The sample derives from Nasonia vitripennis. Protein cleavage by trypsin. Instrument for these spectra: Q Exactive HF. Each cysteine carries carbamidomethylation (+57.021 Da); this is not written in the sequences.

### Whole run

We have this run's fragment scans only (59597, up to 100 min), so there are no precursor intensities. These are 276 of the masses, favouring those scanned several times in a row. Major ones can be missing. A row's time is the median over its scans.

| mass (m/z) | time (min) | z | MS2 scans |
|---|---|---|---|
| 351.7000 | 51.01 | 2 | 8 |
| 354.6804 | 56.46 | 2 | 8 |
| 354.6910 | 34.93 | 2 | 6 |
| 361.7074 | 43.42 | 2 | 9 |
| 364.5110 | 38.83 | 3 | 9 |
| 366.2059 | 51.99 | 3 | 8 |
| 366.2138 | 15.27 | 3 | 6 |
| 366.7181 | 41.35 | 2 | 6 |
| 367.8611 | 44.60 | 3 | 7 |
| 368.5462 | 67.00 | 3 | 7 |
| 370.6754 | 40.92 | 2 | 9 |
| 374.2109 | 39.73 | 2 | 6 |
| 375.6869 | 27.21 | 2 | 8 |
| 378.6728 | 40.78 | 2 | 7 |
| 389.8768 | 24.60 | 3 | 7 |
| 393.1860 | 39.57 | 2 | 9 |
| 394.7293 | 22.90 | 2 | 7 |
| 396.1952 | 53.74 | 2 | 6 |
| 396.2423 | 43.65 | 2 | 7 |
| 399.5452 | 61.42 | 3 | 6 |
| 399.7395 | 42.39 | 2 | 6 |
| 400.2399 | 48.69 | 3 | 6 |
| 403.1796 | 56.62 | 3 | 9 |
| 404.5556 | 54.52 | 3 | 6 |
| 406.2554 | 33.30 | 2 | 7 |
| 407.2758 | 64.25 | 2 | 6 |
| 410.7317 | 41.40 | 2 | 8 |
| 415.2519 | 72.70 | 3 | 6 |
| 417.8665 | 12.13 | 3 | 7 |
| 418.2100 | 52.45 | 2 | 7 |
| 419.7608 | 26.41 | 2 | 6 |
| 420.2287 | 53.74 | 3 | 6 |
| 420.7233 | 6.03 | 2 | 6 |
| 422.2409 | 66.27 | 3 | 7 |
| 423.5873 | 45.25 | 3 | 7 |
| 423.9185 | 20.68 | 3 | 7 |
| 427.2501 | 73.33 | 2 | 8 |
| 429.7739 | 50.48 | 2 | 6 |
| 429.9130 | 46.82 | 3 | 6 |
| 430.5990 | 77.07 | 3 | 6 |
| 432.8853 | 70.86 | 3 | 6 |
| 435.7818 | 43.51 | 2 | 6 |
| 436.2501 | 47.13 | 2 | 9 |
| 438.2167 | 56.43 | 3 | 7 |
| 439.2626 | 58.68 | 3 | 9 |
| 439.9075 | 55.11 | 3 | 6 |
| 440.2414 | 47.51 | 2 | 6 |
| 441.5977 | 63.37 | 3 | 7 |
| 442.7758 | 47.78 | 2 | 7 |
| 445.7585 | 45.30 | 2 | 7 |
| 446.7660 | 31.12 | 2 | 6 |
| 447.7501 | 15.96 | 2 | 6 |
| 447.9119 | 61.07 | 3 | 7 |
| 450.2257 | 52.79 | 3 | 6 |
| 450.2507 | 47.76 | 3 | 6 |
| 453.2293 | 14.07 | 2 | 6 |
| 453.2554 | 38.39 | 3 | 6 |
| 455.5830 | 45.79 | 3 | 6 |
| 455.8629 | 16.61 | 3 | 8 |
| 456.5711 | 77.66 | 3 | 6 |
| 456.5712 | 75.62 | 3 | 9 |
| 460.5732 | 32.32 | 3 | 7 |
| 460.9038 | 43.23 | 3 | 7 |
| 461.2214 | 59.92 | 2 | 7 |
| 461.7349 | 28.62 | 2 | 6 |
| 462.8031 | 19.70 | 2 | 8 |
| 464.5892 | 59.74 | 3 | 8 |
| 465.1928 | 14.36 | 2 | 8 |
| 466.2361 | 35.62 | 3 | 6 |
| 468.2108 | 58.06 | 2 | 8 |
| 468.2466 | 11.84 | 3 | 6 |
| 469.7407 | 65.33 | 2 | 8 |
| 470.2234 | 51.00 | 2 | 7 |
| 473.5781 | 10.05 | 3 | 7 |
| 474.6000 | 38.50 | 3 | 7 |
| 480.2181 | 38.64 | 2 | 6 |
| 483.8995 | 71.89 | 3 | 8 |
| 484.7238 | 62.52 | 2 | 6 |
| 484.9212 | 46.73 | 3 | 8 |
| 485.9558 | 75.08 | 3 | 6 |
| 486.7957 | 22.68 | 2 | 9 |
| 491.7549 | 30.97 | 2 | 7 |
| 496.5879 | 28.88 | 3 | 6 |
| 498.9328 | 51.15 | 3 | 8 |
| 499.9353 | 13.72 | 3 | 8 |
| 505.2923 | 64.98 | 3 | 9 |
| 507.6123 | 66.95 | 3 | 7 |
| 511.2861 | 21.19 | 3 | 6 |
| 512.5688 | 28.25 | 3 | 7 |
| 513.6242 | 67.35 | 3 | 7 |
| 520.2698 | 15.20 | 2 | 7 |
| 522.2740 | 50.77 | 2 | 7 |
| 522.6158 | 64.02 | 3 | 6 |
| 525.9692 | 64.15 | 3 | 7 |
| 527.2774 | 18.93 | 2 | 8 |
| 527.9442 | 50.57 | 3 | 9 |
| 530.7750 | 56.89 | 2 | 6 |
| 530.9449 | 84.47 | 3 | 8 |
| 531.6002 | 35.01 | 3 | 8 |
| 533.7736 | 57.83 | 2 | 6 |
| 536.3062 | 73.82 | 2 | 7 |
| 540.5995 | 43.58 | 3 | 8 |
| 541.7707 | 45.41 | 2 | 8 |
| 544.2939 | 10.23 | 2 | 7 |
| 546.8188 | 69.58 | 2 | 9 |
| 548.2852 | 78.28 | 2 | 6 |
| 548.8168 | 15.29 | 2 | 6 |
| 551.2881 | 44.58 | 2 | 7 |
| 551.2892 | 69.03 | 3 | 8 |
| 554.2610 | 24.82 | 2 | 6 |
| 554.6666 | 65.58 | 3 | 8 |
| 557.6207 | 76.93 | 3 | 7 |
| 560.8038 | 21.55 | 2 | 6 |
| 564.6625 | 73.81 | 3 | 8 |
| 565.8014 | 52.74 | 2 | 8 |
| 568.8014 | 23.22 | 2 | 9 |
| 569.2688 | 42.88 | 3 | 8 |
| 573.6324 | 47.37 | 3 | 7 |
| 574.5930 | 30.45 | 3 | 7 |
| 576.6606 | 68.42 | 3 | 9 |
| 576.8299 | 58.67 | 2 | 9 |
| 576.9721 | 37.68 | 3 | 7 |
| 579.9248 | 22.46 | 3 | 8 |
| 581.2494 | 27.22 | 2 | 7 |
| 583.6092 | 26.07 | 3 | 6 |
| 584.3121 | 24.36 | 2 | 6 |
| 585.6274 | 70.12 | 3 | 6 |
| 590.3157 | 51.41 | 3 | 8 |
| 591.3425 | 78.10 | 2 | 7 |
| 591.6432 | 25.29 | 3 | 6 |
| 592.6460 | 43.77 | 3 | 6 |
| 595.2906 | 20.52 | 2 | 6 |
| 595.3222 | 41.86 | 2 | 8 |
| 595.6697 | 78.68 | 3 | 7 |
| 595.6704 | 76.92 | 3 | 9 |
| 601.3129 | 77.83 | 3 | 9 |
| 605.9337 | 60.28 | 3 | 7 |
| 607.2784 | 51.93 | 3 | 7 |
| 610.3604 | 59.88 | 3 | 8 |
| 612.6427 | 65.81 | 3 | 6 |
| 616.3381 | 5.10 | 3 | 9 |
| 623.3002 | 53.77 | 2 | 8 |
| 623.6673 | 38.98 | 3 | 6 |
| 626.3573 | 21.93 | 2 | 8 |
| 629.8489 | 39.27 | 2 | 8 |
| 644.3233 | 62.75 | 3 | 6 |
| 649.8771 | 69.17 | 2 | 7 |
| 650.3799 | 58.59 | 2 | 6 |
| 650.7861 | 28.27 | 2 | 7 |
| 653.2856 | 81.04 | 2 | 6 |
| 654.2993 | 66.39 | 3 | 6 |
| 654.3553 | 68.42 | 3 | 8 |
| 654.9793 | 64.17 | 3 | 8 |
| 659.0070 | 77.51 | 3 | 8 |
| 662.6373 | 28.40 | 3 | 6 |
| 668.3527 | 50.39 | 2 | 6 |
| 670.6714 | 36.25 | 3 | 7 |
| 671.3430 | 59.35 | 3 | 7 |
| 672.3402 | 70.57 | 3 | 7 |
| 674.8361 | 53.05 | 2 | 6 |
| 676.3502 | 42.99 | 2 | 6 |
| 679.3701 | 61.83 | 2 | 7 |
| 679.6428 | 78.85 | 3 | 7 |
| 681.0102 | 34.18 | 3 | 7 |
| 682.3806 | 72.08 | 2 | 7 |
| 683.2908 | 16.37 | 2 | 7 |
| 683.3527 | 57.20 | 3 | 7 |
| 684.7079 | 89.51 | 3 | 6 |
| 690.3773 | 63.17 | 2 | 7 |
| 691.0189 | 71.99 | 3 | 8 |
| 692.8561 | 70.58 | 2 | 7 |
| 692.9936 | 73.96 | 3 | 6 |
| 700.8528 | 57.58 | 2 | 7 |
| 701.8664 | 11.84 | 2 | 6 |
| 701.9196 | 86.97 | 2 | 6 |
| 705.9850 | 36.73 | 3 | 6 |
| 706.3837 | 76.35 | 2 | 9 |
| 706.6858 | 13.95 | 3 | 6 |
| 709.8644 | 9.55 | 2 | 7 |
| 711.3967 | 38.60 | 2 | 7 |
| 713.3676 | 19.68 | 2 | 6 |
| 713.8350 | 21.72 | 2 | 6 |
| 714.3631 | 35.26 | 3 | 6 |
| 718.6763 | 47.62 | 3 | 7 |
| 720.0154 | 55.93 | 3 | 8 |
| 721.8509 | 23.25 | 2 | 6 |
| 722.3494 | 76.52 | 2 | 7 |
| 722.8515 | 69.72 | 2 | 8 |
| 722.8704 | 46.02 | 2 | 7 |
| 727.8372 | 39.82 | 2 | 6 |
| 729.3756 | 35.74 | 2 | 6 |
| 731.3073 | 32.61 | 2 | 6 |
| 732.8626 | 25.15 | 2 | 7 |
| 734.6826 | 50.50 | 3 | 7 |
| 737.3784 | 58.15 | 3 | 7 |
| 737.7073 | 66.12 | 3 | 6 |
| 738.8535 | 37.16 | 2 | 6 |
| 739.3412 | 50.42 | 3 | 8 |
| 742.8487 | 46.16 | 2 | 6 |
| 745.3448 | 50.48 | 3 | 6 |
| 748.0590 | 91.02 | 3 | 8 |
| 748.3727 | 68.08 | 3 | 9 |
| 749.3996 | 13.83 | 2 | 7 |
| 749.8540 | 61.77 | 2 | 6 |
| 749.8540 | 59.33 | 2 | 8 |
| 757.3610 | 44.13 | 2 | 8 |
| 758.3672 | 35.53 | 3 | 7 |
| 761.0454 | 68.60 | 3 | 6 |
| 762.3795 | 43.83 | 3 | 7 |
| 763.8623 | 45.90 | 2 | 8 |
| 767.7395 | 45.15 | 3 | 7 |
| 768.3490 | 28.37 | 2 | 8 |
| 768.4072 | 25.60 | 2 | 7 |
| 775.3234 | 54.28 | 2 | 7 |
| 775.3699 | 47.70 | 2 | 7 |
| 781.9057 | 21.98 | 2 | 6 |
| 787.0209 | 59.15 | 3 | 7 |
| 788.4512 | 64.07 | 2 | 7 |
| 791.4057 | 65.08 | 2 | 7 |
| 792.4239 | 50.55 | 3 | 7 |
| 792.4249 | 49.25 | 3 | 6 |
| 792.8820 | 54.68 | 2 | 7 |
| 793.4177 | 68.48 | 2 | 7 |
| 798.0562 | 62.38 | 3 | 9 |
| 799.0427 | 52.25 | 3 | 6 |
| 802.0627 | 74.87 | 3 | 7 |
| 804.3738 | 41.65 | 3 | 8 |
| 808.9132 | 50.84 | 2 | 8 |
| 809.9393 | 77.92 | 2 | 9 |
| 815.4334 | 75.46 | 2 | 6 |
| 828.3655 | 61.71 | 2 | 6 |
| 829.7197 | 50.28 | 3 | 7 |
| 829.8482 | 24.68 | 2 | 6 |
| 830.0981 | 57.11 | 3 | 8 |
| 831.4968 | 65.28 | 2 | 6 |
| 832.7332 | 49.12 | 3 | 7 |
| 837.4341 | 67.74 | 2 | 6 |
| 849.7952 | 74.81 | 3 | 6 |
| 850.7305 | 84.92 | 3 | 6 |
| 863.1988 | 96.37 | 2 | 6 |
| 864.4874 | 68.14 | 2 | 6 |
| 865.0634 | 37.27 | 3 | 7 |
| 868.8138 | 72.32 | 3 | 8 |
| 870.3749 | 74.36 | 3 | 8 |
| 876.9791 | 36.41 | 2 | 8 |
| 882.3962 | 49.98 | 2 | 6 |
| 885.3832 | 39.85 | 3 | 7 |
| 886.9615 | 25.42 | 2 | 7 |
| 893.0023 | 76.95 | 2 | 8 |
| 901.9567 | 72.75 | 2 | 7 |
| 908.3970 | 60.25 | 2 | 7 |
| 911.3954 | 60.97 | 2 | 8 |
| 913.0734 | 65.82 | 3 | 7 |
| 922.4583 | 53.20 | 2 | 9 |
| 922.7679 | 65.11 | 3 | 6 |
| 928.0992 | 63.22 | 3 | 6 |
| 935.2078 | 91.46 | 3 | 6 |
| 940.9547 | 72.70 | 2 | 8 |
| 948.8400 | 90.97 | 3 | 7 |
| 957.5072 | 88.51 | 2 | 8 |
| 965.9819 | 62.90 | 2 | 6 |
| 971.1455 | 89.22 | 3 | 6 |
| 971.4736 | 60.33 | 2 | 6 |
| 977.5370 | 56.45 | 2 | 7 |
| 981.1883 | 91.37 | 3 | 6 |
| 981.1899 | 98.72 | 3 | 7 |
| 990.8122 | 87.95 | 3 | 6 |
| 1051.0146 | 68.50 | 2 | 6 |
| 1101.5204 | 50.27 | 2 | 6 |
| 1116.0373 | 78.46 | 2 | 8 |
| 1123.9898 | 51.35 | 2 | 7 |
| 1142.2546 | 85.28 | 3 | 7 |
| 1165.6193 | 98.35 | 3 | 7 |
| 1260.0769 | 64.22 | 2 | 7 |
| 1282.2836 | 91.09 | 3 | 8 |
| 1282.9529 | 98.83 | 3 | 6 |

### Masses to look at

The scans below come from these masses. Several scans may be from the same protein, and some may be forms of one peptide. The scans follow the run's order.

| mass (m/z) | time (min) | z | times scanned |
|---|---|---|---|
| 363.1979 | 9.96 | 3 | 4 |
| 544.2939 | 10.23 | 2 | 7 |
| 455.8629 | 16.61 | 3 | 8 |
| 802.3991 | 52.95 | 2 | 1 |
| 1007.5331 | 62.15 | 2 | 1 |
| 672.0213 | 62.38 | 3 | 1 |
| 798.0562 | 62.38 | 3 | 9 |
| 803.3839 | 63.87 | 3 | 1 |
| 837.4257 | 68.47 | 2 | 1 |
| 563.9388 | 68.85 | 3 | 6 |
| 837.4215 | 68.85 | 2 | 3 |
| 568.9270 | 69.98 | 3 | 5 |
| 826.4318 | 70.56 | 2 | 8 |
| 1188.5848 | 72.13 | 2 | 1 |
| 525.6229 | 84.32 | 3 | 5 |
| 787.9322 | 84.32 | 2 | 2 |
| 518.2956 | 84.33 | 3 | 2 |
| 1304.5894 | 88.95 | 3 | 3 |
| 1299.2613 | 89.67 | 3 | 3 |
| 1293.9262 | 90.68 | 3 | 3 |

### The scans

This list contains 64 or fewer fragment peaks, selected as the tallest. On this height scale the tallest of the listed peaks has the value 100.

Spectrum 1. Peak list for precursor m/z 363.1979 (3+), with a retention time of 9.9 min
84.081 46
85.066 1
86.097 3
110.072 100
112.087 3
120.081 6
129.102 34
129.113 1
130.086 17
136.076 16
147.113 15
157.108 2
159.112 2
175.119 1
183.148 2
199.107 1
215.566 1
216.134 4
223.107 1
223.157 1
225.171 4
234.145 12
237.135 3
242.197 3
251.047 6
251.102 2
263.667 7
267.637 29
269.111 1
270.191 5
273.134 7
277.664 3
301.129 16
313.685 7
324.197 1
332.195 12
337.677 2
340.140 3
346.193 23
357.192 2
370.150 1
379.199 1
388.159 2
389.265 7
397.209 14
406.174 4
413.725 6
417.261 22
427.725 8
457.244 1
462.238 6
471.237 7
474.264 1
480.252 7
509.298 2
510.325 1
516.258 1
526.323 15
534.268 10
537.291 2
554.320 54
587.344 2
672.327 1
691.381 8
Annotation: 84.081 (imm K-NH3); 86.097 (imm L/I); 110.072 (imm H); 112.087 (imm R-NH3); 120.081 (imm F); 129.102 (y1-H2O); 129.113 (a1); 130.086 (y1-NH3); 136.076 (imm Y); 147.113 (y1); 199.107 (y3++); 216.134 (y2-H2O); 223.107 (internal YS-CO); 234.145 (y2); 242.197 (a2); 251.102 (internal YS); 267.637 (y4++); 270.191 (b2); 273.134 (internal HY-CO); 277.664 (b4++); 301.129 (internal HY); 337.677 (b5-NH3++); 346.193 (b5++); 357.192 (precursor-H2O+++); 370.150 (internal HYS-H2O); 379.199 (y3-H2O); 388.159 (internal HYS); 389.265 (a3); 397.209 (y3); 417.261 (b3); 427.725 (b6++); 462.238 (b7-H2O++); 471.237 (b7++); 516.258 (y4-H2O); 526.323 (a4); 534.268 (y4); 537.291 (b4-NH3); 554.320 (b4); 691.381 (b5)
Peptide call: RIFHHYSK
Estimated confidence: high, 99%
Protein: Uncharacterized protein (100118565, A0A7M6UW47)

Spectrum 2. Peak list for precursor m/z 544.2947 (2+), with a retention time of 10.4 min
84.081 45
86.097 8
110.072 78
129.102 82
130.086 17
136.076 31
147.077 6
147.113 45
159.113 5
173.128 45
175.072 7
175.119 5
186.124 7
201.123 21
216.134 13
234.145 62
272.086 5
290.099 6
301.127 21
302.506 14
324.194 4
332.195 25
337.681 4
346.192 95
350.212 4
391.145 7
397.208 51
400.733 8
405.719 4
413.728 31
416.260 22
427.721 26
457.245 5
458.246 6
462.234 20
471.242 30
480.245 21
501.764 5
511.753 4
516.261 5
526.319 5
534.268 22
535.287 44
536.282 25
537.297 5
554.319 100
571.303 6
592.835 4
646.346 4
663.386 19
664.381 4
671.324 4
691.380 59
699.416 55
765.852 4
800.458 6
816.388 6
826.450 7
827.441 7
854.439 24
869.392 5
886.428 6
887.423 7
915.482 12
The same neutral mass as scan 1, at another charge. The peaks in common include scan 1's b5, b5++, b6++, b7++, y1, y2, y3 and y4.
Annotation: 84.081 (imm K-NH3); 86.097 (imm L/I); 110.072 (imm H); 129.102 (y1-H2O); 130.086 (y1-NH3); 136.076 (imm Y); 147.113 (y1); 216.134 (y2-H2O); 234.145 (y2); 301.127 (internal HY); 337.681 (b5-NH3++); 346.192 (b5++); 397.208 (y3); 427.721 (b6++); 462.234 (b7-H2O++); 471.242 (b7++); 516.261 (y4-H2O); 534.268 (y4); 535.287 (precursor-H2O++); 537.297 (b4-NH3); 554.319 (b4); 663.386 (a5); 671.324 (y5); 691.380 (b5); 826.450 (a6); 854.439 (b6)
Peptide call: RIFHHYSK
Estimated confidence: high, 99%
Protein: Uncharacterized protein (100118565, A0A7M6UW47)

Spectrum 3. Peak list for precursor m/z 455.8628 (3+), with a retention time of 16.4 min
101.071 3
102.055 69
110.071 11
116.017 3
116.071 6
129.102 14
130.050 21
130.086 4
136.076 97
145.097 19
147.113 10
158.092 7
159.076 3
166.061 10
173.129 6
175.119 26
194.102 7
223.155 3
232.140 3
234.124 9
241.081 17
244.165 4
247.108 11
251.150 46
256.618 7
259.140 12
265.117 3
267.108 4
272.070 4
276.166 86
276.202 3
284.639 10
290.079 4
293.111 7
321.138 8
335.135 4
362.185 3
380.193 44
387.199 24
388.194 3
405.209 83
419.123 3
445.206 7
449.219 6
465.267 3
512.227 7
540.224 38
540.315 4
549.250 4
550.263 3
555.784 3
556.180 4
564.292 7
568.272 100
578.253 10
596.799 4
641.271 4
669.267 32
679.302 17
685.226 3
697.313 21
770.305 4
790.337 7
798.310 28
Annotation: 102.055 (imm E); 110.071 (imm H); 136.076 (imm Y); 158.092 (y1-NH3); 175.119 (y1); 194.102 (y3-H2O++); 223.155 (a2); 251.150 (b2); 259.140 (y2-NH3); 265.117 (internal EY-CO); 267.108 (internal HE); 272.070 (internal EC-H2O); 276.166 (y2); 284.639 (y4++); 290.079 (internal EC); 293.111 (internal EY); 335.135 (b5++); 362.185 (b3-H2O); 380.193 (b3); 387.199 (y3-H2O); 405.209 (y3); 419.123 (internal ECE); 512.227 (a4); 540.224 (b4); 550.263 (y4-H2O); 556.180 (internal HECE); 568.272 (y4); 641.271 (a5); 669.267 (b5); 679.302 (y5-H2O); 697.313 (y5); 798.310 (b6)
Peptide call: IHECEEYETR
Estimated confidence: high, 99%
Protein: Uncharacterized protein (100118565, A0A7M6UW47)

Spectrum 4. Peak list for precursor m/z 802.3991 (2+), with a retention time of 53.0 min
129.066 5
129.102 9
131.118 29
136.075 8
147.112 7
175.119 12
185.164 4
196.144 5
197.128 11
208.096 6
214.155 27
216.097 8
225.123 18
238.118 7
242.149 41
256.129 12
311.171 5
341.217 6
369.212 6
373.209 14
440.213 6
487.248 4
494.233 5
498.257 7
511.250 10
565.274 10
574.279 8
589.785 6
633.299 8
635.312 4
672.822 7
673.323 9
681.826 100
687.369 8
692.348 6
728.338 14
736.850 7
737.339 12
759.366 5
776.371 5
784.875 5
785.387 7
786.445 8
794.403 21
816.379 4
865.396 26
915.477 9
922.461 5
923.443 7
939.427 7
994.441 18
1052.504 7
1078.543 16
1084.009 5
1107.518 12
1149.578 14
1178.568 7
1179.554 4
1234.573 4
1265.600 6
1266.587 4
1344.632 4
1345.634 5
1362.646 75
Annotation: 136.075 (imm Y); 175.119 (y1); 214.155 (a2); 225.123 (b2-NH3); 238.118 (internal PSA-H2O); 242.149 (b2); 256.129 (internal PSA); 369.212 (internal PSAL); 494.233 (y4); 498.257 (internal PSALE); 565.274 (y5); 589.785 (y10++); 633.299 (y11++); 635.312 (internal PSALEH); 672.822 (y12-H2O++); 673.323 (y12-H2O++ isotope); 681.826 (y12++); 728.338 (y6); 736.850 (y13-H2O++); 737.339 (y13-NH3++); 865.396 (y7); 994.441 (y8); 1107.518 (y9); 1178.568 (y10); 1265.600 (y11); 1344.632 (y12-H2O); 1345.634 (y12-H2O isotope); 1362.646 (y12)
Peptide call: LQPSALEHYATSMR
Estimated confidence: high, 99%
Protein: Uncharacterized protein (100118565, A0A7M6UW47)

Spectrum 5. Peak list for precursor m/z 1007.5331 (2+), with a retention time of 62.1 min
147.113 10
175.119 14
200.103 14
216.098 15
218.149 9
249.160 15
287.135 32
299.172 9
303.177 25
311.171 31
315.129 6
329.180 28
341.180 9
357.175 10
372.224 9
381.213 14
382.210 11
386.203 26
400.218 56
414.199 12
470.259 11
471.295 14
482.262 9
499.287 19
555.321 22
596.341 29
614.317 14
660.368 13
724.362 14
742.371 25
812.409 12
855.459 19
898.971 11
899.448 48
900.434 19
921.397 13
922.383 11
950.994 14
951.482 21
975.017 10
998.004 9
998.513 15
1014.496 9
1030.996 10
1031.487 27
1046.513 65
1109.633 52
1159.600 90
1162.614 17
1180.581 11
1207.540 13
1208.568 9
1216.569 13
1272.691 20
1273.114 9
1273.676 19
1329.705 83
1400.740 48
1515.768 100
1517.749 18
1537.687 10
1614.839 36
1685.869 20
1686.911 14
Annotation: 147.113 (y1); 200.103 (internal QA); 216.098 (internal SQ); 218.149 (y2); 287.135 (internal SQA); 299.172 (internal QAV); 311.171 (b3-H2O); 329.180 (b3); 357.175 (internal AVDA); 372.224 (a4); 381.213 (y3); 382.210 (b4-H2O); 386.203 (internal SQAV); 400.218 (b4); 414.199 (internal QAVD); 471.295 (a5); 482.262 (b5-NH3); 499.287 (b5); 596.341 (y5); 614.317 (b6); 724.362 (b8-H2O); 742.371 (b8); 812.409 (y7); 855.459 (b9); 899.448 (y8); 950.994 (y18++); 998.513 (precursor-H2O++); 1046.513 (y9); 1159.600 (y10); 1272.691 (y11); 1329.705 (y12); 1400.740 (y13); 1515.768 (y14); 1614.839 (y15); 1685.869 (y16)
Peptide call: ISQAVDAGIIFSTDSKYAK
Estimated confidence: high, 99%
Protein: Uncharacterized protein (100118565, A0A7M6UW47)

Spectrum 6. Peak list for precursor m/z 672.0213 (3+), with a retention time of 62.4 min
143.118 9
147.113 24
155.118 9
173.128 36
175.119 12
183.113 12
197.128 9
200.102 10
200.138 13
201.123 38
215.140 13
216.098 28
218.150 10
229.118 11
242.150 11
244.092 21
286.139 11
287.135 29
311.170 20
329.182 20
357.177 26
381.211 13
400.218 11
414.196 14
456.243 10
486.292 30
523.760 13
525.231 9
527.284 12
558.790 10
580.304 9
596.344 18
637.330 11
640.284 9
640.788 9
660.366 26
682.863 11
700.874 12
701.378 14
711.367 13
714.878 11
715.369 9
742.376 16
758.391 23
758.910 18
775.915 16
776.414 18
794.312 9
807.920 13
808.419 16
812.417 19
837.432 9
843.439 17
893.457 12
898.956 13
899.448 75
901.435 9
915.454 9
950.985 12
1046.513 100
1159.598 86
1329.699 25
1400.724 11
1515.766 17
The same neutral mass as scan 5, at another charge and at about the same time. The peaks in common include scan 5's y5, y7, y8, y9, y10, y12, y14 and y18++.
Annotation: 147.113 (y1); 173.128 (a2); 183.113 (b2-H2O); 200.102 (internal QA); 200.138 (y2-H2O); 201.123 (b2); 216.098 (internal SQ); 218.150 (y2); 242.150 (internal AGI); 244.092 (internal DAG); 286.139 (internal AVD); 287.135 (internal SQA); 311.170 (b3-H2O); 329.182 (b3); 357.177 (internal AVDA); 381.211 (y3); 400.218 (b4); 414.196 (internal QAVD); 523.760 (y9++); 580.304 (y10++); 596.344 (y5); 700.874 (y13++); 701.378 (y13++ isotope); 711.367 (y6); 742.376 (b8); 758.391 (y14++); 807.920 (y15++); 808.419 (b16-H2O++); 812.417 (y7); 843.439 (y16++); 898.956 (b17++); 899.448 (y8); 950.985 (y18++); 1046.513 (y9); 1159.598 (y10); 1329.699 (y12); 1515.766 (y14)
Peptide call: ISQAVDAGIIFSTDSKYAK
Estimated confidence: high, 99%
Protein: Uncharacterized protein (100118565, A0A7M6UW47)

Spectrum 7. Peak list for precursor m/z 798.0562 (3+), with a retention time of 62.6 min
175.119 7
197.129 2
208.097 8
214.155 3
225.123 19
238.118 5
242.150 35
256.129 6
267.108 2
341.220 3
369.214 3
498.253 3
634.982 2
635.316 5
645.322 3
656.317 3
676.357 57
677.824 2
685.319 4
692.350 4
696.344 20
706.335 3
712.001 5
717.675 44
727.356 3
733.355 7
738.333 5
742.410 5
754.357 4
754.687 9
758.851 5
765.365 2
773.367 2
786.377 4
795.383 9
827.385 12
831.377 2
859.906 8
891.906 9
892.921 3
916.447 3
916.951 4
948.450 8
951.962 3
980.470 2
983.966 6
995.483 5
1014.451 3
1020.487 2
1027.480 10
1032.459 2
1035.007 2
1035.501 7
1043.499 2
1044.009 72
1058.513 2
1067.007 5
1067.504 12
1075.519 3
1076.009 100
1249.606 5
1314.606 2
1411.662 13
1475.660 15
Relative to scan 4, the neutral mass is about 788.36 Da heavier. Recurring here: scan 4's b2 and y1. Shifted by that mass, divided by the ion's charge: that scan's y10++ to 983.966 (y16++ here), y11++ to 1027.480 (y17++ here), y12++ to 1076.009 (y18++ here).
Annotation: 175.119 (y1); 214.155 (a2); 225.123 (b2-NH3); 238.118 (internal PSA-H2O); 242.150 (b2); 256.129 (internal PSA); 267.108 (internal EH); 369.214 (internal PSAL); 498.253 (internal PSALE); 635.316 (internal PSALEH); 676.357 (y5); 685.319 (y17+++); 717.675 (y18+++); 758.851 (y12++); 773.367 (y6-H2O); 795.383 (y13-CH4SO++); 827.385 (y13++); 859.906 (y14-CH4SO++); 891.906 (y14++); 916.447 (y15-CH4SO++); 916.951 (y15-CH4SO++ isotope); 948.450 (y15++); 951.962 (y16-CH4SO++); 983.966 (y16++); 995.483 (y17-CH4SO++); 1027.480 (y17++); 1044.009 (y18-CH4SO++); 1067.007 (y18-H2O++); 1067.504 (y18-NH3++); 1076.009 (y18++)
Peptide call: LQPSALEHYATSM[+15.9949]RDPAFWR
Estimated confidence: fairly high, 90%
Protein: Uncharacterized protein (100118565, A0A7M6UW47)

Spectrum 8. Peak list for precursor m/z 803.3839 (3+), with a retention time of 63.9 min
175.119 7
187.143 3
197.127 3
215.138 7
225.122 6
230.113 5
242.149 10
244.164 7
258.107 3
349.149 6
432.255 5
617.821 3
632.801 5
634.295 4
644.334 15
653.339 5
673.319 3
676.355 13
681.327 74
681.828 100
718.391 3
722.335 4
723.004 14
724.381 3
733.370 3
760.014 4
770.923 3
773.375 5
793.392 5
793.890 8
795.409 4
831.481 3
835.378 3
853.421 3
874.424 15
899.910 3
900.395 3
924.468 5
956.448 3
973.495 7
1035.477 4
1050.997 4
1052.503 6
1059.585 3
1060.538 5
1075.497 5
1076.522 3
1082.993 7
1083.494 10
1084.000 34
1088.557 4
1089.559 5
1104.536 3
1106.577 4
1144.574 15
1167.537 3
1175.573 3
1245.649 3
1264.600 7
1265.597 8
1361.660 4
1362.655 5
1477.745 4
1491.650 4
Annotation: 175.119 (y1); 225.122 (b2-NH3); 242.149 (b2); 676.355 (y5); 722.335 (b13-H2O++); 723.004 (y18+++); 773.375 (y6-H2O); 835.378 (y13++); 899.910 (y14++); 956.448 (y15++); 1035.477 (y17++); 1075.497 (y18-NH3++); 1084.000 (y18++)
Peptide call: LQPSALEHYATSM[+31.9898]RDPAFWR
Estimated confidence: very low, 25%
Protein: Uncharacterized protein (100118565, A0A7M6UW47), if the peptide is right

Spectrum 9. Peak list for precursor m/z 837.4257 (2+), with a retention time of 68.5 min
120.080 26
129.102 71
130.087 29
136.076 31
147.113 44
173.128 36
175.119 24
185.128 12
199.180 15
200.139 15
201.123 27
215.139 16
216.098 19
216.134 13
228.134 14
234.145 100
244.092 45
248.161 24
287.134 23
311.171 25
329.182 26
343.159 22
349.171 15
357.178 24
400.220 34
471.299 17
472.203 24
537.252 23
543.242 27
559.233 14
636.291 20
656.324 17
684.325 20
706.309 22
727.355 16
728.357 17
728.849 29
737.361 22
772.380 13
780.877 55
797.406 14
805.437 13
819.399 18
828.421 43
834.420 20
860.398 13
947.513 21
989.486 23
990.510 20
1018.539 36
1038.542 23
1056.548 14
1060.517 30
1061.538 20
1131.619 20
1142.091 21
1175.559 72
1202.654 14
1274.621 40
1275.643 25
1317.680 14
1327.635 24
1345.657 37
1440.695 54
Relative to scan 6, the neutral mass is about 340.21 Da lighter. The peaks in common include scan 6's b2, b3, b4 and y1. Shifted by that mass, divided by the ion's charge: scan 6's y14 to 1175.559 (y11 here), y18++ to 780.877 (y15++ here).
Annotation: 120.080 (imm F); 129.102 (y1-H2O); 130.087 (y1-NH3); 147.113 (y1); 173.128 (a2); 201.123 (b2); 216.098 (internal SQ); 216.134 (y2-H2O); 234.145 (y2); 287.134 (internal SQA); 311.171 (b3-H2O); 329.182 (b3); 349.171 (y3); 400.220 (b4); 537.252 (y5); 636.291 (b6); 684.325 (y6); 728.357 (y14-H2O++); 728.849 (y14-NH3++); 737.361 (y14++); 780.877 (y15++); 797.406 (y7); 828.421 (precursor-H2O++); 990.510 (b10); 1038.542 (y10); 1175.559 (y11); 1274.621 (y12); 1327.635 (y13-H2O); 1345.657 (y13); 1440.695 (b14)
Peptide call: ISQAVDAGIIFSTDSK with a sodium ion in place of a proton (+21.982 Da); the site is not settled
Estimated confidence: fairly high, 90%
Protein: Uncharacterized protein (100118565, A0A7M6UW47)

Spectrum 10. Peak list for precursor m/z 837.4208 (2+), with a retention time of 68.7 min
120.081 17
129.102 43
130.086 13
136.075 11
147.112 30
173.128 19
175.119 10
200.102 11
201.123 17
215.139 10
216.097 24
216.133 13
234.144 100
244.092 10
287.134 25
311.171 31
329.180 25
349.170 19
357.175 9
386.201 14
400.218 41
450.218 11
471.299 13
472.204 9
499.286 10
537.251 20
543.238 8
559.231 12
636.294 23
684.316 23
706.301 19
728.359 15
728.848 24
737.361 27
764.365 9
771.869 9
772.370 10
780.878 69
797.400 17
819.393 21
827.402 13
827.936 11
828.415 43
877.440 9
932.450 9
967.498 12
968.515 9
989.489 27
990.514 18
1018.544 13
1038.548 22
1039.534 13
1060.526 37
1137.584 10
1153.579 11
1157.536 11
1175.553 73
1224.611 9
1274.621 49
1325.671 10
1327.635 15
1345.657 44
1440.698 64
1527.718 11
Same precursor as scan 9 and at about the same time. The peaks in common include that scan's y6, y7, y10, y11, y12, y13, y14++ and y15++.
Annotation: 120.081 (imm F); 129.102 (y1-H2O); 130.086 (y1-NH3); 147.112 (y1); 173.128 (a2); 200.102 (internal QA); 201.123 (b2); 216.097 (internal SQ); 216.133 (y2-H2O); 234.144 (y2); 287.134 (internal SQA); 311.171 (b3-H2O); 329.180 (b3); 349.170 (y3); 386.201 (internal SQAV); 400.218 (b4); 450.218 (y4); 499.286 (b5); 537.251 (y5); 636.294 (b6); 684.316 (y6); 728.359 (y14-H2O++); 728.848 (y14-NH3++); 737.361 (y14++); 771.869 (y15-H2O++); 772.370 (y15-NH3++); 780.878 (y15++); 797.400 (y7); 828.415 (precursor-H2O++); 877.440 (b9); 967.498 (y9); 990.514 (b10); 1038.548 (y10); 1137.584 (b11); 1157.536 (y11-H2O); 1175.553 (y11); 1224.611 (b12); 1274.621 (y12); 1325.671 (b13); 1327.635 (y13-H2O); 1345.657 (y13); 1440.698 (b14); 1527.718 (b15)
Peptide call: ISQAVDAGIIFSTDSK with a sodium ion in place of a proton (+21.982 Da) (unlocalised)
Estimated confidence: fairly high, 90%
Protein: Uncharacterized protein (100118565, A0A7M6UW47)

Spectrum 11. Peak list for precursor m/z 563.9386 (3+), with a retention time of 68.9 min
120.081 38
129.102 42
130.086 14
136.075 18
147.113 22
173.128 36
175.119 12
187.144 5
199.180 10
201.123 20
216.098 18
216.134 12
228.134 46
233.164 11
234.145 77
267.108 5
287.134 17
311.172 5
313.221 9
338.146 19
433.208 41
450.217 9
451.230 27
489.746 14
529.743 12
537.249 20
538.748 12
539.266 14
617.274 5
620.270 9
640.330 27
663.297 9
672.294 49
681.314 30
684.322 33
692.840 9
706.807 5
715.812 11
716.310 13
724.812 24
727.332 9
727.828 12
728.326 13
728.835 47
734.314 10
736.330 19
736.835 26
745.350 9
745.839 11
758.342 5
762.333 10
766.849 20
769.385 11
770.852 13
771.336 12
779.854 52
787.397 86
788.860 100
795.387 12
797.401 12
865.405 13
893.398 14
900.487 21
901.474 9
Compared with scan 9, the neutral mass is about 15.96 Da heavier. Shared peaks include scan 9's b2, y1, y2, y5, y6 and y7. Moved by the same mass, divided by the ion's charge: scan 9's y14++ to 745.350, y15++ to 788.860.
Annotation: 120.081 (imm F); 129.102 (y1-H2O); 130.086 (y1-NH3); 147.113 (y1); 173.128 (a2); 201.123 (b2); 216.098 (internal SQ); 216.134 (y2-H2O); 234.145 (y2); 287.134 (internal SQA); 311.172 (b3-H2O); 450.217 (y4); 537.249 (y5); 681.314 (y13++); 684.322 (y6); 736.330 (y14-H2O++); 736.835 (y14-NH3++); 745.350 (y14++); 779.854 (y15-H2O++); 788.860 (y15++); 797.401 (y7); 865.405 (a9); 893.398 (b9)
Peptide call: ISQAVDAGIIFSTDSK, carrying a calcium ion in place of two protons (+37.947 Da) at an undetermined site
Estimated confidence: fairly high, 90%
Protein: Uncharacterized protein (100118565, A0A7M6UW47)

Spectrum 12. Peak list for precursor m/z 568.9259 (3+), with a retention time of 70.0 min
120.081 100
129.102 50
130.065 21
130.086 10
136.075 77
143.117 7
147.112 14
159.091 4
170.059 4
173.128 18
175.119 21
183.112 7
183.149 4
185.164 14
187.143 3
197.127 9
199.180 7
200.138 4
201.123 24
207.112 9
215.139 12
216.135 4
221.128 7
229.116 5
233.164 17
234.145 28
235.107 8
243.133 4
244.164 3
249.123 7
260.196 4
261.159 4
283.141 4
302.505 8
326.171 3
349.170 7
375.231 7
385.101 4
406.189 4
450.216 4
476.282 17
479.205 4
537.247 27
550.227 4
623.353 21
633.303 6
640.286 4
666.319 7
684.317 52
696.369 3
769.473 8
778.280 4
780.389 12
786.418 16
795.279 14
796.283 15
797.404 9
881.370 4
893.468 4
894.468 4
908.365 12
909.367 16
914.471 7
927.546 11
Against scan 11, the neutral mass is about 14.96 Da heavier. The peaks in common include scan 11's b2, y1, y2, y4, y5, y6 and y7. Shifted by that mass: scan 11's b9 to 908.365.
Annotation: 120.081 (imm F); 129.102 (y1-H2O); 130.086 (y1-NH3); 147.112 (y1); 173.128 (a2); 183.112 (b2-H2O); 201.123 (b2); 207.112 (internal FS-CO); 216.135 (y2-H2O); 233.164 (internal IF-CO); 234.145 (y2); 235.107 (internal FS); 261.159 (internal IF); 349.170 (y3); 450.216 (y4); 537.247 (y5); 684.317 (y6); 795.279 (b8); 797.404 (y7); 908.365 (b9)
Peptide call: ISQAVDAGIIFSTDSK with an iron(III) ion in place of three protons (+52.911 Da); the site is not settled
Estimated confidence: fairly high, 90%
Protein: Uncharacterized protein (100118565, A0A7M6UW47)

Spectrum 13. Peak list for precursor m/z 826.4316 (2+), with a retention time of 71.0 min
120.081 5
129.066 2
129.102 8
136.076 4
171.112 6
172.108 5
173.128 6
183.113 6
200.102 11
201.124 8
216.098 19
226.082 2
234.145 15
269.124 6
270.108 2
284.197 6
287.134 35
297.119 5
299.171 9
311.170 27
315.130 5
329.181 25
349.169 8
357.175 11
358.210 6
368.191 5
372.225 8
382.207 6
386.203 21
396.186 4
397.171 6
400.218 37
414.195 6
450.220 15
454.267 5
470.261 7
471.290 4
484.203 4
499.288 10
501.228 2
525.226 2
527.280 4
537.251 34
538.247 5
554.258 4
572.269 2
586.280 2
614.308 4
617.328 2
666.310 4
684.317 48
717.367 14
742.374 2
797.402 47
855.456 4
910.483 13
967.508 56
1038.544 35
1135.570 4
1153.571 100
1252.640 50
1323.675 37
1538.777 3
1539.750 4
Relative to scan 10, this peptide measures about 21.98 Da lighter. Recurring here: scan 10's y2, y3, y4, y5, y6, y7, y9 and y10. Moved by the same mass: scan 10's b6 to 614.308, b9 to 855.456, y11 to 1153.571, y12 to 1252.640, y13 to 1323.675.
Annotation: 120.081 (imm F); 129.066 (internal AG); 129.102 (y1-H2O); 171.112 (internal AV); 172.108 (internal QA-CO); 173.128 (a2); 183.113 (b2-H2O); 200.102 (internal QA); 201.124 (b2); 216.098 (internal SQ); 234.145 (y2); 269.124 (internal SQA-H2O); 284.197 (internal GII); 287.134 (internal SQA); 299.171 (internal QAV); 311.170 (b3-H2O); 329.181 (b3); 349.169 (y3); 357.175 (internal AVDA); 372.225 (a4); 382.207 (b4-H2O); 386.203 (internal SQAV); 400.218 (b4); 414.195 (internal QAVD); 450.220 (y4); 471.290 (a5); 499.288 (b5); 537.251 (y5); 614.308 (b6); 666.310 (y6-H2O); 684.317 (y6); 717.367 (y14-H2O++); 742.374 (b8); 797.402 (y7); 855.456 (b9); 910.483 (y8); 967.508 (y9); 1038.544 (y10); 1135.570 (y11-H2O); 1153.571 (y11); 1252.640 (y12); 1323.675 (y13); 1538.777 (y15)
Peptide call: ISQAVDAGIIFSTDSK
Estimated confidence: high, 99%
Protein: Uncharacterized protein (100118565, A0A7M6UW47)

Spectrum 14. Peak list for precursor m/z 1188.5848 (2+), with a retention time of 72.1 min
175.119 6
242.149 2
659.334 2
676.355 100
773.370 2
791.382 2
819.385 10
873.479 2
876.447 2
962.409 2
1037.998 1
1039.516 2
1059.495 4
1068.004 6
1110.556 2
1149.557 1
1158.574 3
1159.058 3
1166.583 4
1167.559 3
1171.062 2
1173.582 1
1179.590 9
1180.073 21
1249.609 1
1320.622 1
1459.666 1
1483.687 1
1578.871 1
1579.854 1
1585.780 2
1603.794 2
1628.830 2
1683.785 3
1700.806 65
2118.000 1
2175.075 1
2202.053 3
Against scan 7, this peptide measures about 15.99 Da lighter. Recurring here: that scan's b2, y1 and y5. Moved by the same mass, divided by the ion's charge: that scan's y13++ to 819.385, y18++ to 1068.004.
Annotation: 175.119 (y1); 242.149 (b2); 659.334 (y5-NH3); 676.355 (y5); 773.370 (y6-H2O); 791.382 (y6); 819.385 (y13++); 1039.516 (b9); 1059.495 (y18-NH3++); 1068.004 (y18++); 1110.556 (b10); 1180.073 (precursor-NH3++); 1320.622 (y11-NH3); 1483.687 (y12-NH3); 1585.780 (b14); 1683.785 (b15-NH3); 1700.806 (b15); 2118.000 (y18-NH3); 2202.053 (b19)
Peptide call: LQPSALEHYATSMRDPAFWR
Estimated confidence: fairly high, 90%
Protein: Uncharacterized protein (100118565, A0A7M6UW47)

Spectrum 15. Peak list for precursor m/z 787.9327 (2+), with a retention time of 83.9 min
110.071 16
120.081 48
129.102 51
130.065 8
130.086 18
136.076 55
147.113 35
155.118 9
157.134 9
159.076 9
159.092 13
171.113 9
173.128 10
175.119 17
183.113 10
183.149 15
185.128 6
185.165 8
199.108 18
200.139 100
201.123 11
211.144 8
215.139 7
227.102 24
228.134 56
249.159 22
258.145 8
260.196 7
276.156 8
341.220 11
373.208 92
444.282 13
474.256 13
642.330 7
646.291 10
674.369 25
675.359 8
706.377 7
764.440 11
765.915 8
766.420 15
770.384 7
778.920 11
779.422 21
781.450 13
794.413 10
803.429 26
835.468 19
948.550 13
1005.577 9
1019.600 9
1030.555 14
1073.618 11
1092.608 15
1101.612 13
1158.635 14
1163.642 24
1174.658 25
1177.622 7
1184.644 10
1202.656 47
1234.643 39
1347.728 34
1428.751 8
Annotation: no ion series assigned
Peptide call: not identified

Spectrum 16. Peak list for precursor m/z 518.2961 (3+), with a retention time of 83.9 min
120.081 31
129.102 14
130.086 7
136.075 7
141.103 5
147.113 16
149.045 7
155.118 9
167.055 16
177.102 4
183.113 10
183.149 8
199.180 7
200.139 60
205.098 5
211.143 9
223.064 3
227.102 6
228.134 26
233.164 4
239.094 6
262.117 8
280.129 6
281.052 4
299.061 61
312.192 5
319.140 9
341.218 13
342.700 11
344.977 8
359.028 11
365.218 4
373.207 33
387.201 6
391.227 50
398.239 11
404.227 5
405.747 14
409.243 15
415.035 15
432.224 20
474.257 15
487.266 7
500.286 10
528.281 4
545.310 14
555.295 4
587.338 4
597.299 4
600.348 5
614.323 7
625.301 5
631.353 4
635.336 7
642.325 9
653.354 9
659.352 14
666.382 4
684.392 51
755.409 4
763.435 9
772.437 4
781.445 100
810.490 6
Annotation: 120.081 (imm F); 129.102 (y1-H2O); 130.086 (y1-NH3); 147.113 (y1); 177.102 (internal GF-CO); 183.149 (internal IP-CO); 200.139 (a2); 205.098 (internal GF); 211.143 (internal IP); 227.102 (internal PE); 228.134 (b2); 262.117 (internal FN); 312.192 (internal PLT); 319.140 (internal GFN); 341.218 (b3); 342.700 (y6++); 373.207 (y3); 391.227 (y7++); 398.239 (b4); 409.243 (internal PPLT); 432.224 (internal LGFN); 474.257 (y4); 528.281 (b5-NH3); 545.310 (b5); 587.338 (y5); 631.353 (a6); 635.336 (internal PPLTPE); 642.325 (b6-NH3); 659.352 (b6); 666.382 (y6-H2O); 684.392 (y6); 755.409 (b7-NH3); 763.435 (y7-H2O); 772.437 (b7); 781.445 (y7)
Peptide call: NILGFNIPPLTPEK
Estimated confidence: high, 99%
Protein: Uncharacterized protein (100118565, A0A7M6UW47)

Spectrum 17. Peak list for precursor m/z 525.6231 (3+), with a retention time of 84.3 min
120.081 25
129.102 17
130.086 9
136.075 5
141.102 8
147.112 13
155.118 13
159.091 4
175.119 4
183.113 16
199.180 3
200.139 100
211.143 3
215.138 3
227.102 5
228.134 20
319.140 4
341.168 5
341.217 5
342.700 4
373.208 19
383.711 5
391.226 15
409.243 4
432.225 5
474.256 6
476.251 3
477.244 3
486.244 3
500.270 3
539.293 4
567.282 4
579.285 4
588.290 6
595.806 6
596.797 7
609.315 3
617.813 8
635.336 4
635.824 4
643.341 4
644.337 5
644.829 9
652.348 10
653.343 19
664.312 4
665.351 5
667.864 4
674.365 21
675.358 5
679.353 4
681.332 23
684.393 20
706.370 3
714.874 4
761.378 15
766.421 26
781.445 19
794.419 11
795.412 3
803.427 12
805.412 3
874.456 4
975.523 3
Annotation: no ion series assigned
Peptide call: unassigned

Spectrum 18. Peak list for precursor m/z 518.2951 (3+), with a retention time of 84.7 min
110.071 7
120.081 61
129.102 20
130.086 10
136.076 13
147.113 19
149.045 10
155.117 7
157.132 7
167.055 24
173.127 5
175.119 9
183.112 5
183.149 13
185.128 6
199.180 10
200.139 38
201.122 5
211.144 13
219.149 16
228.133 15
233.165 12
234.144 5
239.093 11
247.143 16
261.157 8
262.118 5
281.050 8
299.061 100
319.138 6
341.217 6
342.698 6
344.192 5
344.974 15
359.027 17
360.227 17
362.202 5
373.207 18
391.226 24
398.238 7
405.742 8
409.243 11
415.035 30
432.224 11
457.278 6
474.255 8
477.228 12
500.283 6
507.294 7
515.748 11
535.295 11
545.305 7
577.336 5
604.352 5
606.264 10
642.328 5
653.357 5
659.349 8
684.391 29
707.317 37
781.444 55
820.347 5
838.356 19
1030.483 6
The same precursor as scan 16. The peaks in common include that scan's b6, y1, y3, y4, y6, y6++, y7 and y7++.
Annotation: 120.081 (imm F); 129.102 (y1-H2O); 130.086 (y1-NH3); 147.113 (y1); 200.139 (a2); 228.133 (b2); 319.138 (internal GFN); 341.217 (b3); 342.698 (y6++); 373.207 (y3); 391.226 (y7++); 398.238 (b4); 409.243 (internal PPLT); 432.224 (internal LGFN); 474.255 (y4); 545.305 (b5); 642.328 (b6-NH3); 659.349 (b6); 684.391 (y6); 781.444 (y7)
Peptide call: NILGFNIPPLTPEK
Estimated confidence: high, 99%
Protein: Uncharacterized protein (100118565, A0A7M6UW47)

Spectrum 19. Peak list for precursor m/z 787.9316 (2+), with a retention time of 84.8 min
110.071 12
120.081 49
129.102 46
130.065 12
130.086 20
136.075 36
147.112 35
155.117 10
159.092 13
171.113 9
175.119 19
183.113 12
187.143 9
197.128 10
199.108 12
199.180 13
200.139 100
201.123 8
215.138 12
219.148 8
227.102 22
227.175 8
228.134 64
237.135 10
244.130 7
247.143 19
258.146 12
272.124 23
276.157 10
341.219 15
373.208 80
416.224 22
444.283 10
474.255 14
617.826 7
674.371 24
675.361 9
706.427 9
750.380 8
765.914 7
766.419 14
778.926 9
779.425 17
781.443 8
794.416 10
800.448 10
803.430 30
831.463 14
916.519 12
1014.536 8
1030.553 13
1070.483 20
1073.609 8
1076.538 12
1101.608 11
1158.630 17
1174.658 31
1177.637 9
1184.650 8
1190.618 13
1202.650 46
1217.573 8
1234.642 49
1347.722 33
Annotation: no ion series assigned
Peptide call: no peptide assigned

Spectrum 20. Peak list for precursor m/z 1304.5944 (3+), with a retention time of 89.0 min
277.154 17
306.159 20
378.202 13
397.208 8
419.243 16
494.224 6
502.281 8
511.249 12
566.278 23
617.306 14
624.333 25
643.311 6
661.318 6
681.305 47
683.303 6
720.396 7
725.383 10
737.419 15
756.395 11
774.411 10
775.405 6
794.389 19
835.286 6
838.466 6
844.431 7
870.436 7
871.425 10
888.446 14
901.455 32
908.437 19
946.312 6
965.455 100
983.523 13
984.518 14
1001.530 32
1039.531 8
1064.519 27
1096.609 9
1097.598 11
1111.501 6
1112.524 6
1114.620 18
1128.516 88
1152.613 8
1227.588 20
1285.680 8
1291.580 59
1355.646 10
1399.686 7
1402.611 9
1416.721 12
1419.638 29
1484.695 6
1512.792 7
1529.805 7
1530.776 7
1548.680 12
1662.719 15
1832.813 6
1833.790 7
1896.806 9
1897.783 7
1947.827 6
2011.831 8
Annotation: 277.154 (b2); 306.159 (y2); 378.202 (b3); 397.208 (internal PEGL); 419.243 (y3); 502.281 (y4-CH4SO); 511.249 (internal PEGLN); 566.278 (y4); 617.306 (y5-CH4SO); 624.333 (internal PEGLNI); 643.311 (b6-H2O); 661.318 (b6); 681.305 (y5); 756.395 (b7-H2O); 794.389 (y6); 844.431 (y7-CH4SO); 870.436 (b8-H2O); 871.425 (b8-NH3); 888.446 (b8); 901.455 (y8-CH4SO); 908.437 (y7); 965.455 (y8); 983.523 (b9-H2O); 1001.530 (b9); 1064.519 (y9-CH4SO); 1096.609 (b10-H2O); 1114.620 (b10); 1128.516 (y9); 1227.588 (y10-CH4SO); 1285.680 (b12); 1291.580 (y10); 1355.646 (y11-CH4SO); 1399.686 (b13-NH3); 1402.611 (y11-NH3); 1416.721 (b13); 1419.638 (y11); 1529.805 (b14); 1548.680 (y12); 1662.719 (y13); 1896.806 (y15); 1947.827 (y16-CH4SO); 2011.831 (y16)
Peptide call: IYTPEGLNILGNMIEGNADSM[+15.9949]NEQYYGNIDM[+15.9949]LMR
Estimated confidence: high, 98%
Protein: Uncharacterized protein (100118565, A0A7M6UW47)

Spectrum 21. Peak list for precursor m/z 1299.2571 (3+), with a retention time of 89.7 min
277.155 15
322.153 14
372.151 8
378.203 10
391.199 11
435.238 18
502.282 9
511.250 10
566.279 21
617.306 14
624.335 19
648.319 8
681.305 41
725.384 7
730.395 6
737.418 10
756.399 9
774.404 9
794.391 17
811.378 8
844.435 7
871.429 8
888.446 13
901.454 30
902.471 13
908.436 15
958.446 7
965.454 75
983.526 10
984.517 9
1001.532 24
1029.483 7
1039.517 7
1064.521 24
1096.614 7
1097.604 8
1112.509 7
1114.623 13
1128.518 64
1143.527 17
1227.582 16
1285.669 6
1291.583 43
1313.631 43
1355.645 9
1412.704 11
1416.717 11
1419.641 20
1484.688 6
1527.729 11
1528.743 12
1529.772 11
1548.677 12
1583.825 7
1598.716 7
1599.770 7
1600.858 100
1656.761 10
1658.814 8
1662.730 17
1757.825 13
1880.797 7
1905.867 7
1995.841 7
Against scan 20, this peptide measures about 16.01 Da lighter. Shared peaks include scan 20's y6, y7, y8, y9, y10, y11, y12 and y13. Moved by the same mass: scan 20's y15 to 1880.797, y16 to 1995.841.
Annotation: 277.155 (b2); 322.153 (y2); 372.151 (internal NEQ); 378.203 (b3); 435.238 (y3); 502.282 (y4-CH4SO); 511.250 (internal PEGLN); 566.279 (y4); 617.306 (y5-CH4SO); 624.335 (internal PEGLNI); 681.305 (y5); 730.395 (y6-CH4SO); 756.399 (b7-H2O); 774.404 (b7); 794.391 (y6); 844.435 (y7-CH4SO); 871.429 (b8-NH3); 888.446 (b8); 901.454 (y8-CH4SO); 908.436 (y7); 965.454 (y8); 983.526 (b9-H2O); 1001.532 (b9); 1064.521 (y9-CH4SO); 1096.614 (b10-H2O); 1114.623 (b10); 1128.518 (y9); 1227.582 (y10-CH4SO); 1285.669 (b12); 1291.583 (y10); 1355.645 (y11-CH4SO); 1416.717 (b13); 1419.641 (y11); 1484.688 (y12-CH4SO); 1548.677 (y12); 1662.730 (y13); 1880.797 (y15); 1995.841 (y16)
Peptide call: IYTPEGLNILGNMIEGNADSMNEQYYGNIDMLM[+15.9949]R
Estimated confidence: high, 99%
Protein: Uncharacterized protein (100118565, A0A7M6UW47)

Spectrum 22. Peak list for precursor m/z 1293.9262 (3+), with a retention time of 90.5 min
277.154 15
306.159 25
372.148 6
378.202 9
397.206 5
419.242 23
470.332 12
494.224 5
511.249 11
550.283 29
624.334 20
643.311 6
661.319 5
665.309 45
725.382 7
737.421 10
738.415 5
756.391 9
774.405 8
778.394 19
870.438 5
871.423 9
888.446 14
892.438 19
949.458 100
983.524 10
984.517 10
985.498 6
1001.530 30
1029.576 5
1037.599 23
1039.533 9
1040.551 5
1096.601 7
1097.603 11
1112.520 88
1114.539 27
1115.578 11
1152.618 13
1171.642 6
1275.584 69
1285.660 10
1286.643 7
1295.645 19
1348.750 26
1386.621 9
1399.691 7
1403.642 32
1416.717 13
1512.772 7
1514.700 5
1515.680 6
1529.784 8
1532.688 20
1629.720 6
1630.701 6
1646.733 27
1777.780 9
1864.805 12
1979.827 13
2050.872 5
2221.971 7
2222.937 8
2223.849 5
Relative to scan 21, the neutral mass is about 15.99 Da lighter. Recurring here: that scan's b2, b3, b7, b8, b9 and b13. Shifted by that mass: that scan's y2 to 306.159, y3 to 419.242, y4 to 550.283, y5 to 665.309, y6 to 778.394.
Annotation: 277.154 (b2); 306.159 (y2); 372.148 (internal NEQ); 378.202 (b3); 397.206 (internal PEGL); 419.242 (y3); 511.249 (internal PEGLN); 550.283 (y4); 624.334 (internal PEGLNI); 643.311 (b6-H2O); 661.319 (b6); 665.309 (y5); 756.391 (b7-H2O); 774.405 (b7); 778.394 (y6); 870.438 (b8-H2O); 871.423 (b8-NH3); 888.446 (b8); 892.438 (y7); 949.458 (y8); 983.524 (b9-H2O); 1001.530 (b9); 1096.601 (b10-H2O); 1112.520 (y9); 1171.642 (b11); 1275.584 (y10); 1386.621 (y11-NH3); 1399.691 (b13-NH3); 1403.642 (y11); 1416.717 (b13); 1512.772 (b14-NH3); 1532.688 (y12); 1646.733 (y13); 1777.780 (y14); 1864.805 (y15); 1979.827 (y16); 2050.872 (y17)
Peptide call: IYTPEGLNILGNMIEGNADSMNEQYYGNIDMLMR
Estimated confidence: high, 99%
Protein: Uncharacterized protein (100118565, A0A7M6UW47)

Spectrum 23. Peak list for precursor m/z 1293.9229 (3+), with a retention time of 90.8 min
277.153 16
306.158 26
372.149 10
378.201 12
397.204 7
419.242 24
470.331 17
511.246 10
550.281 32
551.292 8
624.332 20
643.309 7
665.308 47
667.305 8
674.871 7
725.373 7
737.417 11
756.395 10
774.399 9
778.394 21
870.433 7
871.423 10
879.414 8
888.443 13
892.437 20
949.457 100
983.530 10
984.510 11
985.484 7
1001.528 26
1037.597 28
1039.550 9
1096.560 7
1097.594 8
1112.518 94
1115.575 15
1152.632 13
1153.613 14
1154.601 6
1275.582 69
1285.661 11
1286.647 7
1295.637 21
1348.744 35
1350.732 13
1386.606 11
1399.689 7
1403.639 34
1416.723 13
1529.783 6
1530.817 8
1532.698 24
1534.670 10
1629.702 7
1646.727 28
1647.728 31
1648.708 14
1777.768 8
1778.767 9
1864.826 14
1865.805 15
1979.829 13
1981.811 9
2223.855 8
Same precursor as scan 22 and at about the same time. Recurring here: that scan's y8, y9, y10, y11, y12, y13, y14 and y16.
Annotation: 277.153 (b2); 306.158 (y2); 372.149 (internal NEQ); 378.201 (b3); 397.204 (internal PEGL); 419.242 (y3); 511.246 (internal PEGLN); 550.281 (y4); 624.332 (internal PEGLNI); 643.309 (b6-H2O); 665.308 (y5); 756.395 (b7-H2O); 774.399 (b7); 778.394 (y6); 870.433 (b8-H2O); 871.423 (b8-NH3); 888.443 (b8); 892.437 (y7); 949.457 (y8); 984.510 (b9-NH3); 1001.528 (b9); 1097.594 (b10-NH3); 1112.518 (y9); 1153.613 (b11-H2O); 1154.601 (b11-NH3); 1275.582 (y10); 1285.661 (b12); 1386.606 (y11-NH3); 1399.689 (b13-NH3); 1403.639 (y11); 1416.723 (b13); 1529.783 (b14); 1532.698 (y12); 1629.702 (y13-NH3); 1646.727 (y13); 1647.728 (y13 isotope); 1777.768 (y14); 1778.767 (y14 isotope); 1979.829 (y16)
Peptide call: IYTPEGLNILGNMIEGNADSMNEQYYGNIDMLMR
Estimated confidence: high, 99%
Protein: Uncharacterized protein (100118565, A0A7M6UW47)

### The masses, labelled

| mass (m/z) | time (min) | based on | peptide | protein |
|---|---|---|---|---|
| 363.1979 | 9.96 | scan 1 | RIFHHYSK | Uncharacterized protein (A0A7M6UW47) |
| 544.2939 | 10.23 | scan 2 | RIFHHYSK | Uncharacterized protein (A0A7M6UW47) |
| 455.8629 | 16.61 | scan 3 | IHECEEYETR | Uncharacterized protein (A0A7M6UW47) |
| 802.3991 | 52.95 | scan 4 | LQPSALEHYATSMR | Uncharacterized protein (A0A7M6UW47) |
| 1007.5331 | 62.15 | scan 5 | ISQAVDAGIIFSTDSKYAK | Uncharacterized protein (A0A7M6UW47) |
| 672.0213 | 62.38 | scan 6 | ISQAVDAGIIFSTDSKYAK | Uncharacterized protein (A0A7M6UW47) |
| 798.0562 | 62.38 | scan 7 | LQPSALEHYATSM[+15.9949]RDPAFWR | Uncharacterized protein (A0A7M6UW47) |
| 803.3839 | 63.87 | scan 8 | LQPSALEHYATSM[+31.9898]RDPAFWR (only a guess) | Uncharacterized protein (A0A7M6UW47), if the peptide is right |
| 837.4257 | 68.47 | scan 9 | ISQAVDAGIIFSTDSK with a sodium ion in place of a proton (+21.982 Da); the site is not settled | Uncharacterized protein (A0A7M6UW47) |
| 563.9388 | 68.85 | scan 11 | ISQAVDAGIIFSTDSK with a calcium ion in place of two protons (+37.947 Da); the site is not settled | Uncharacterized protein (A0A7M6UW47) |
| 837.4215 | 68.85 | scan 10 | ISQAVDAGIIFSTDSK and a sodium ion in place of a proton (+21.982 Da), position not fixed by the fragments | Uncharacterized protein (A0A7M6UW47) |
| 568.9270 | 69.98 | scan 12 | ISQAVDAGIIFSTDSK + an iron(III) ion in place of three protons (+52.911 Da) (site open) | Uncharacterized protein (A0A7M6UW47) |
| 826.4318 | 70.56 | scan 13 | ISQAVDAGIIFSTDSK | Uncharacterized protein (A0A7M6UW47) |
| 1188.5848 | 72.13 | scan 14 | LQPSALEHYATSMRDPAFWR | Uncharacterized protein (A0A7M6UW47) |
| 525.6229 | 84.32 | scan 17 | not assigned | - |
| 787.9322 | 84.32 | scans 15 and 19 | not assigned | - |
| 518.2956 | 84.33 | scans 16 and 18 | NILGFNIPPLTPEK | Uncharacterized protein (A0A7M6UW47) |
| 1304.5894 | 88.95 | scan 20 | IYTPEGLNILGNMIEGNADSM[+15.9949]NEQYYGNIDM[+15.9949]LMR | Uncharacterized protein (A0A7M6UW47) |
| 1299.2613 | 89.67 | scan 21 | IYTPEGLNILGNMIEGNADSMNEQYYGNIDMLM[+15.9949]R | Uncharacterized protein (A0A7M6UW47) |
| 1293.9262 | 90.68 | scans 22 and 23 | IYTPEGLNILGNMIEGNADSMNEQYYGNIDMLMR | Uncharacterized protein (A0A7M6UW47) |

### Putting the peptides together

- Scans 1, 2, 3, 4, 5, 6, 7, 9, 10, 11, 12, 13, 14, 16, 18, 20, 21, 22 and 23: 8 peptides of Uncharacterized protein (100118565, A0A7M6UW47). These scans cover residues 324-420 and 424-431 of its 683 residues. Scan 8 may belong here too.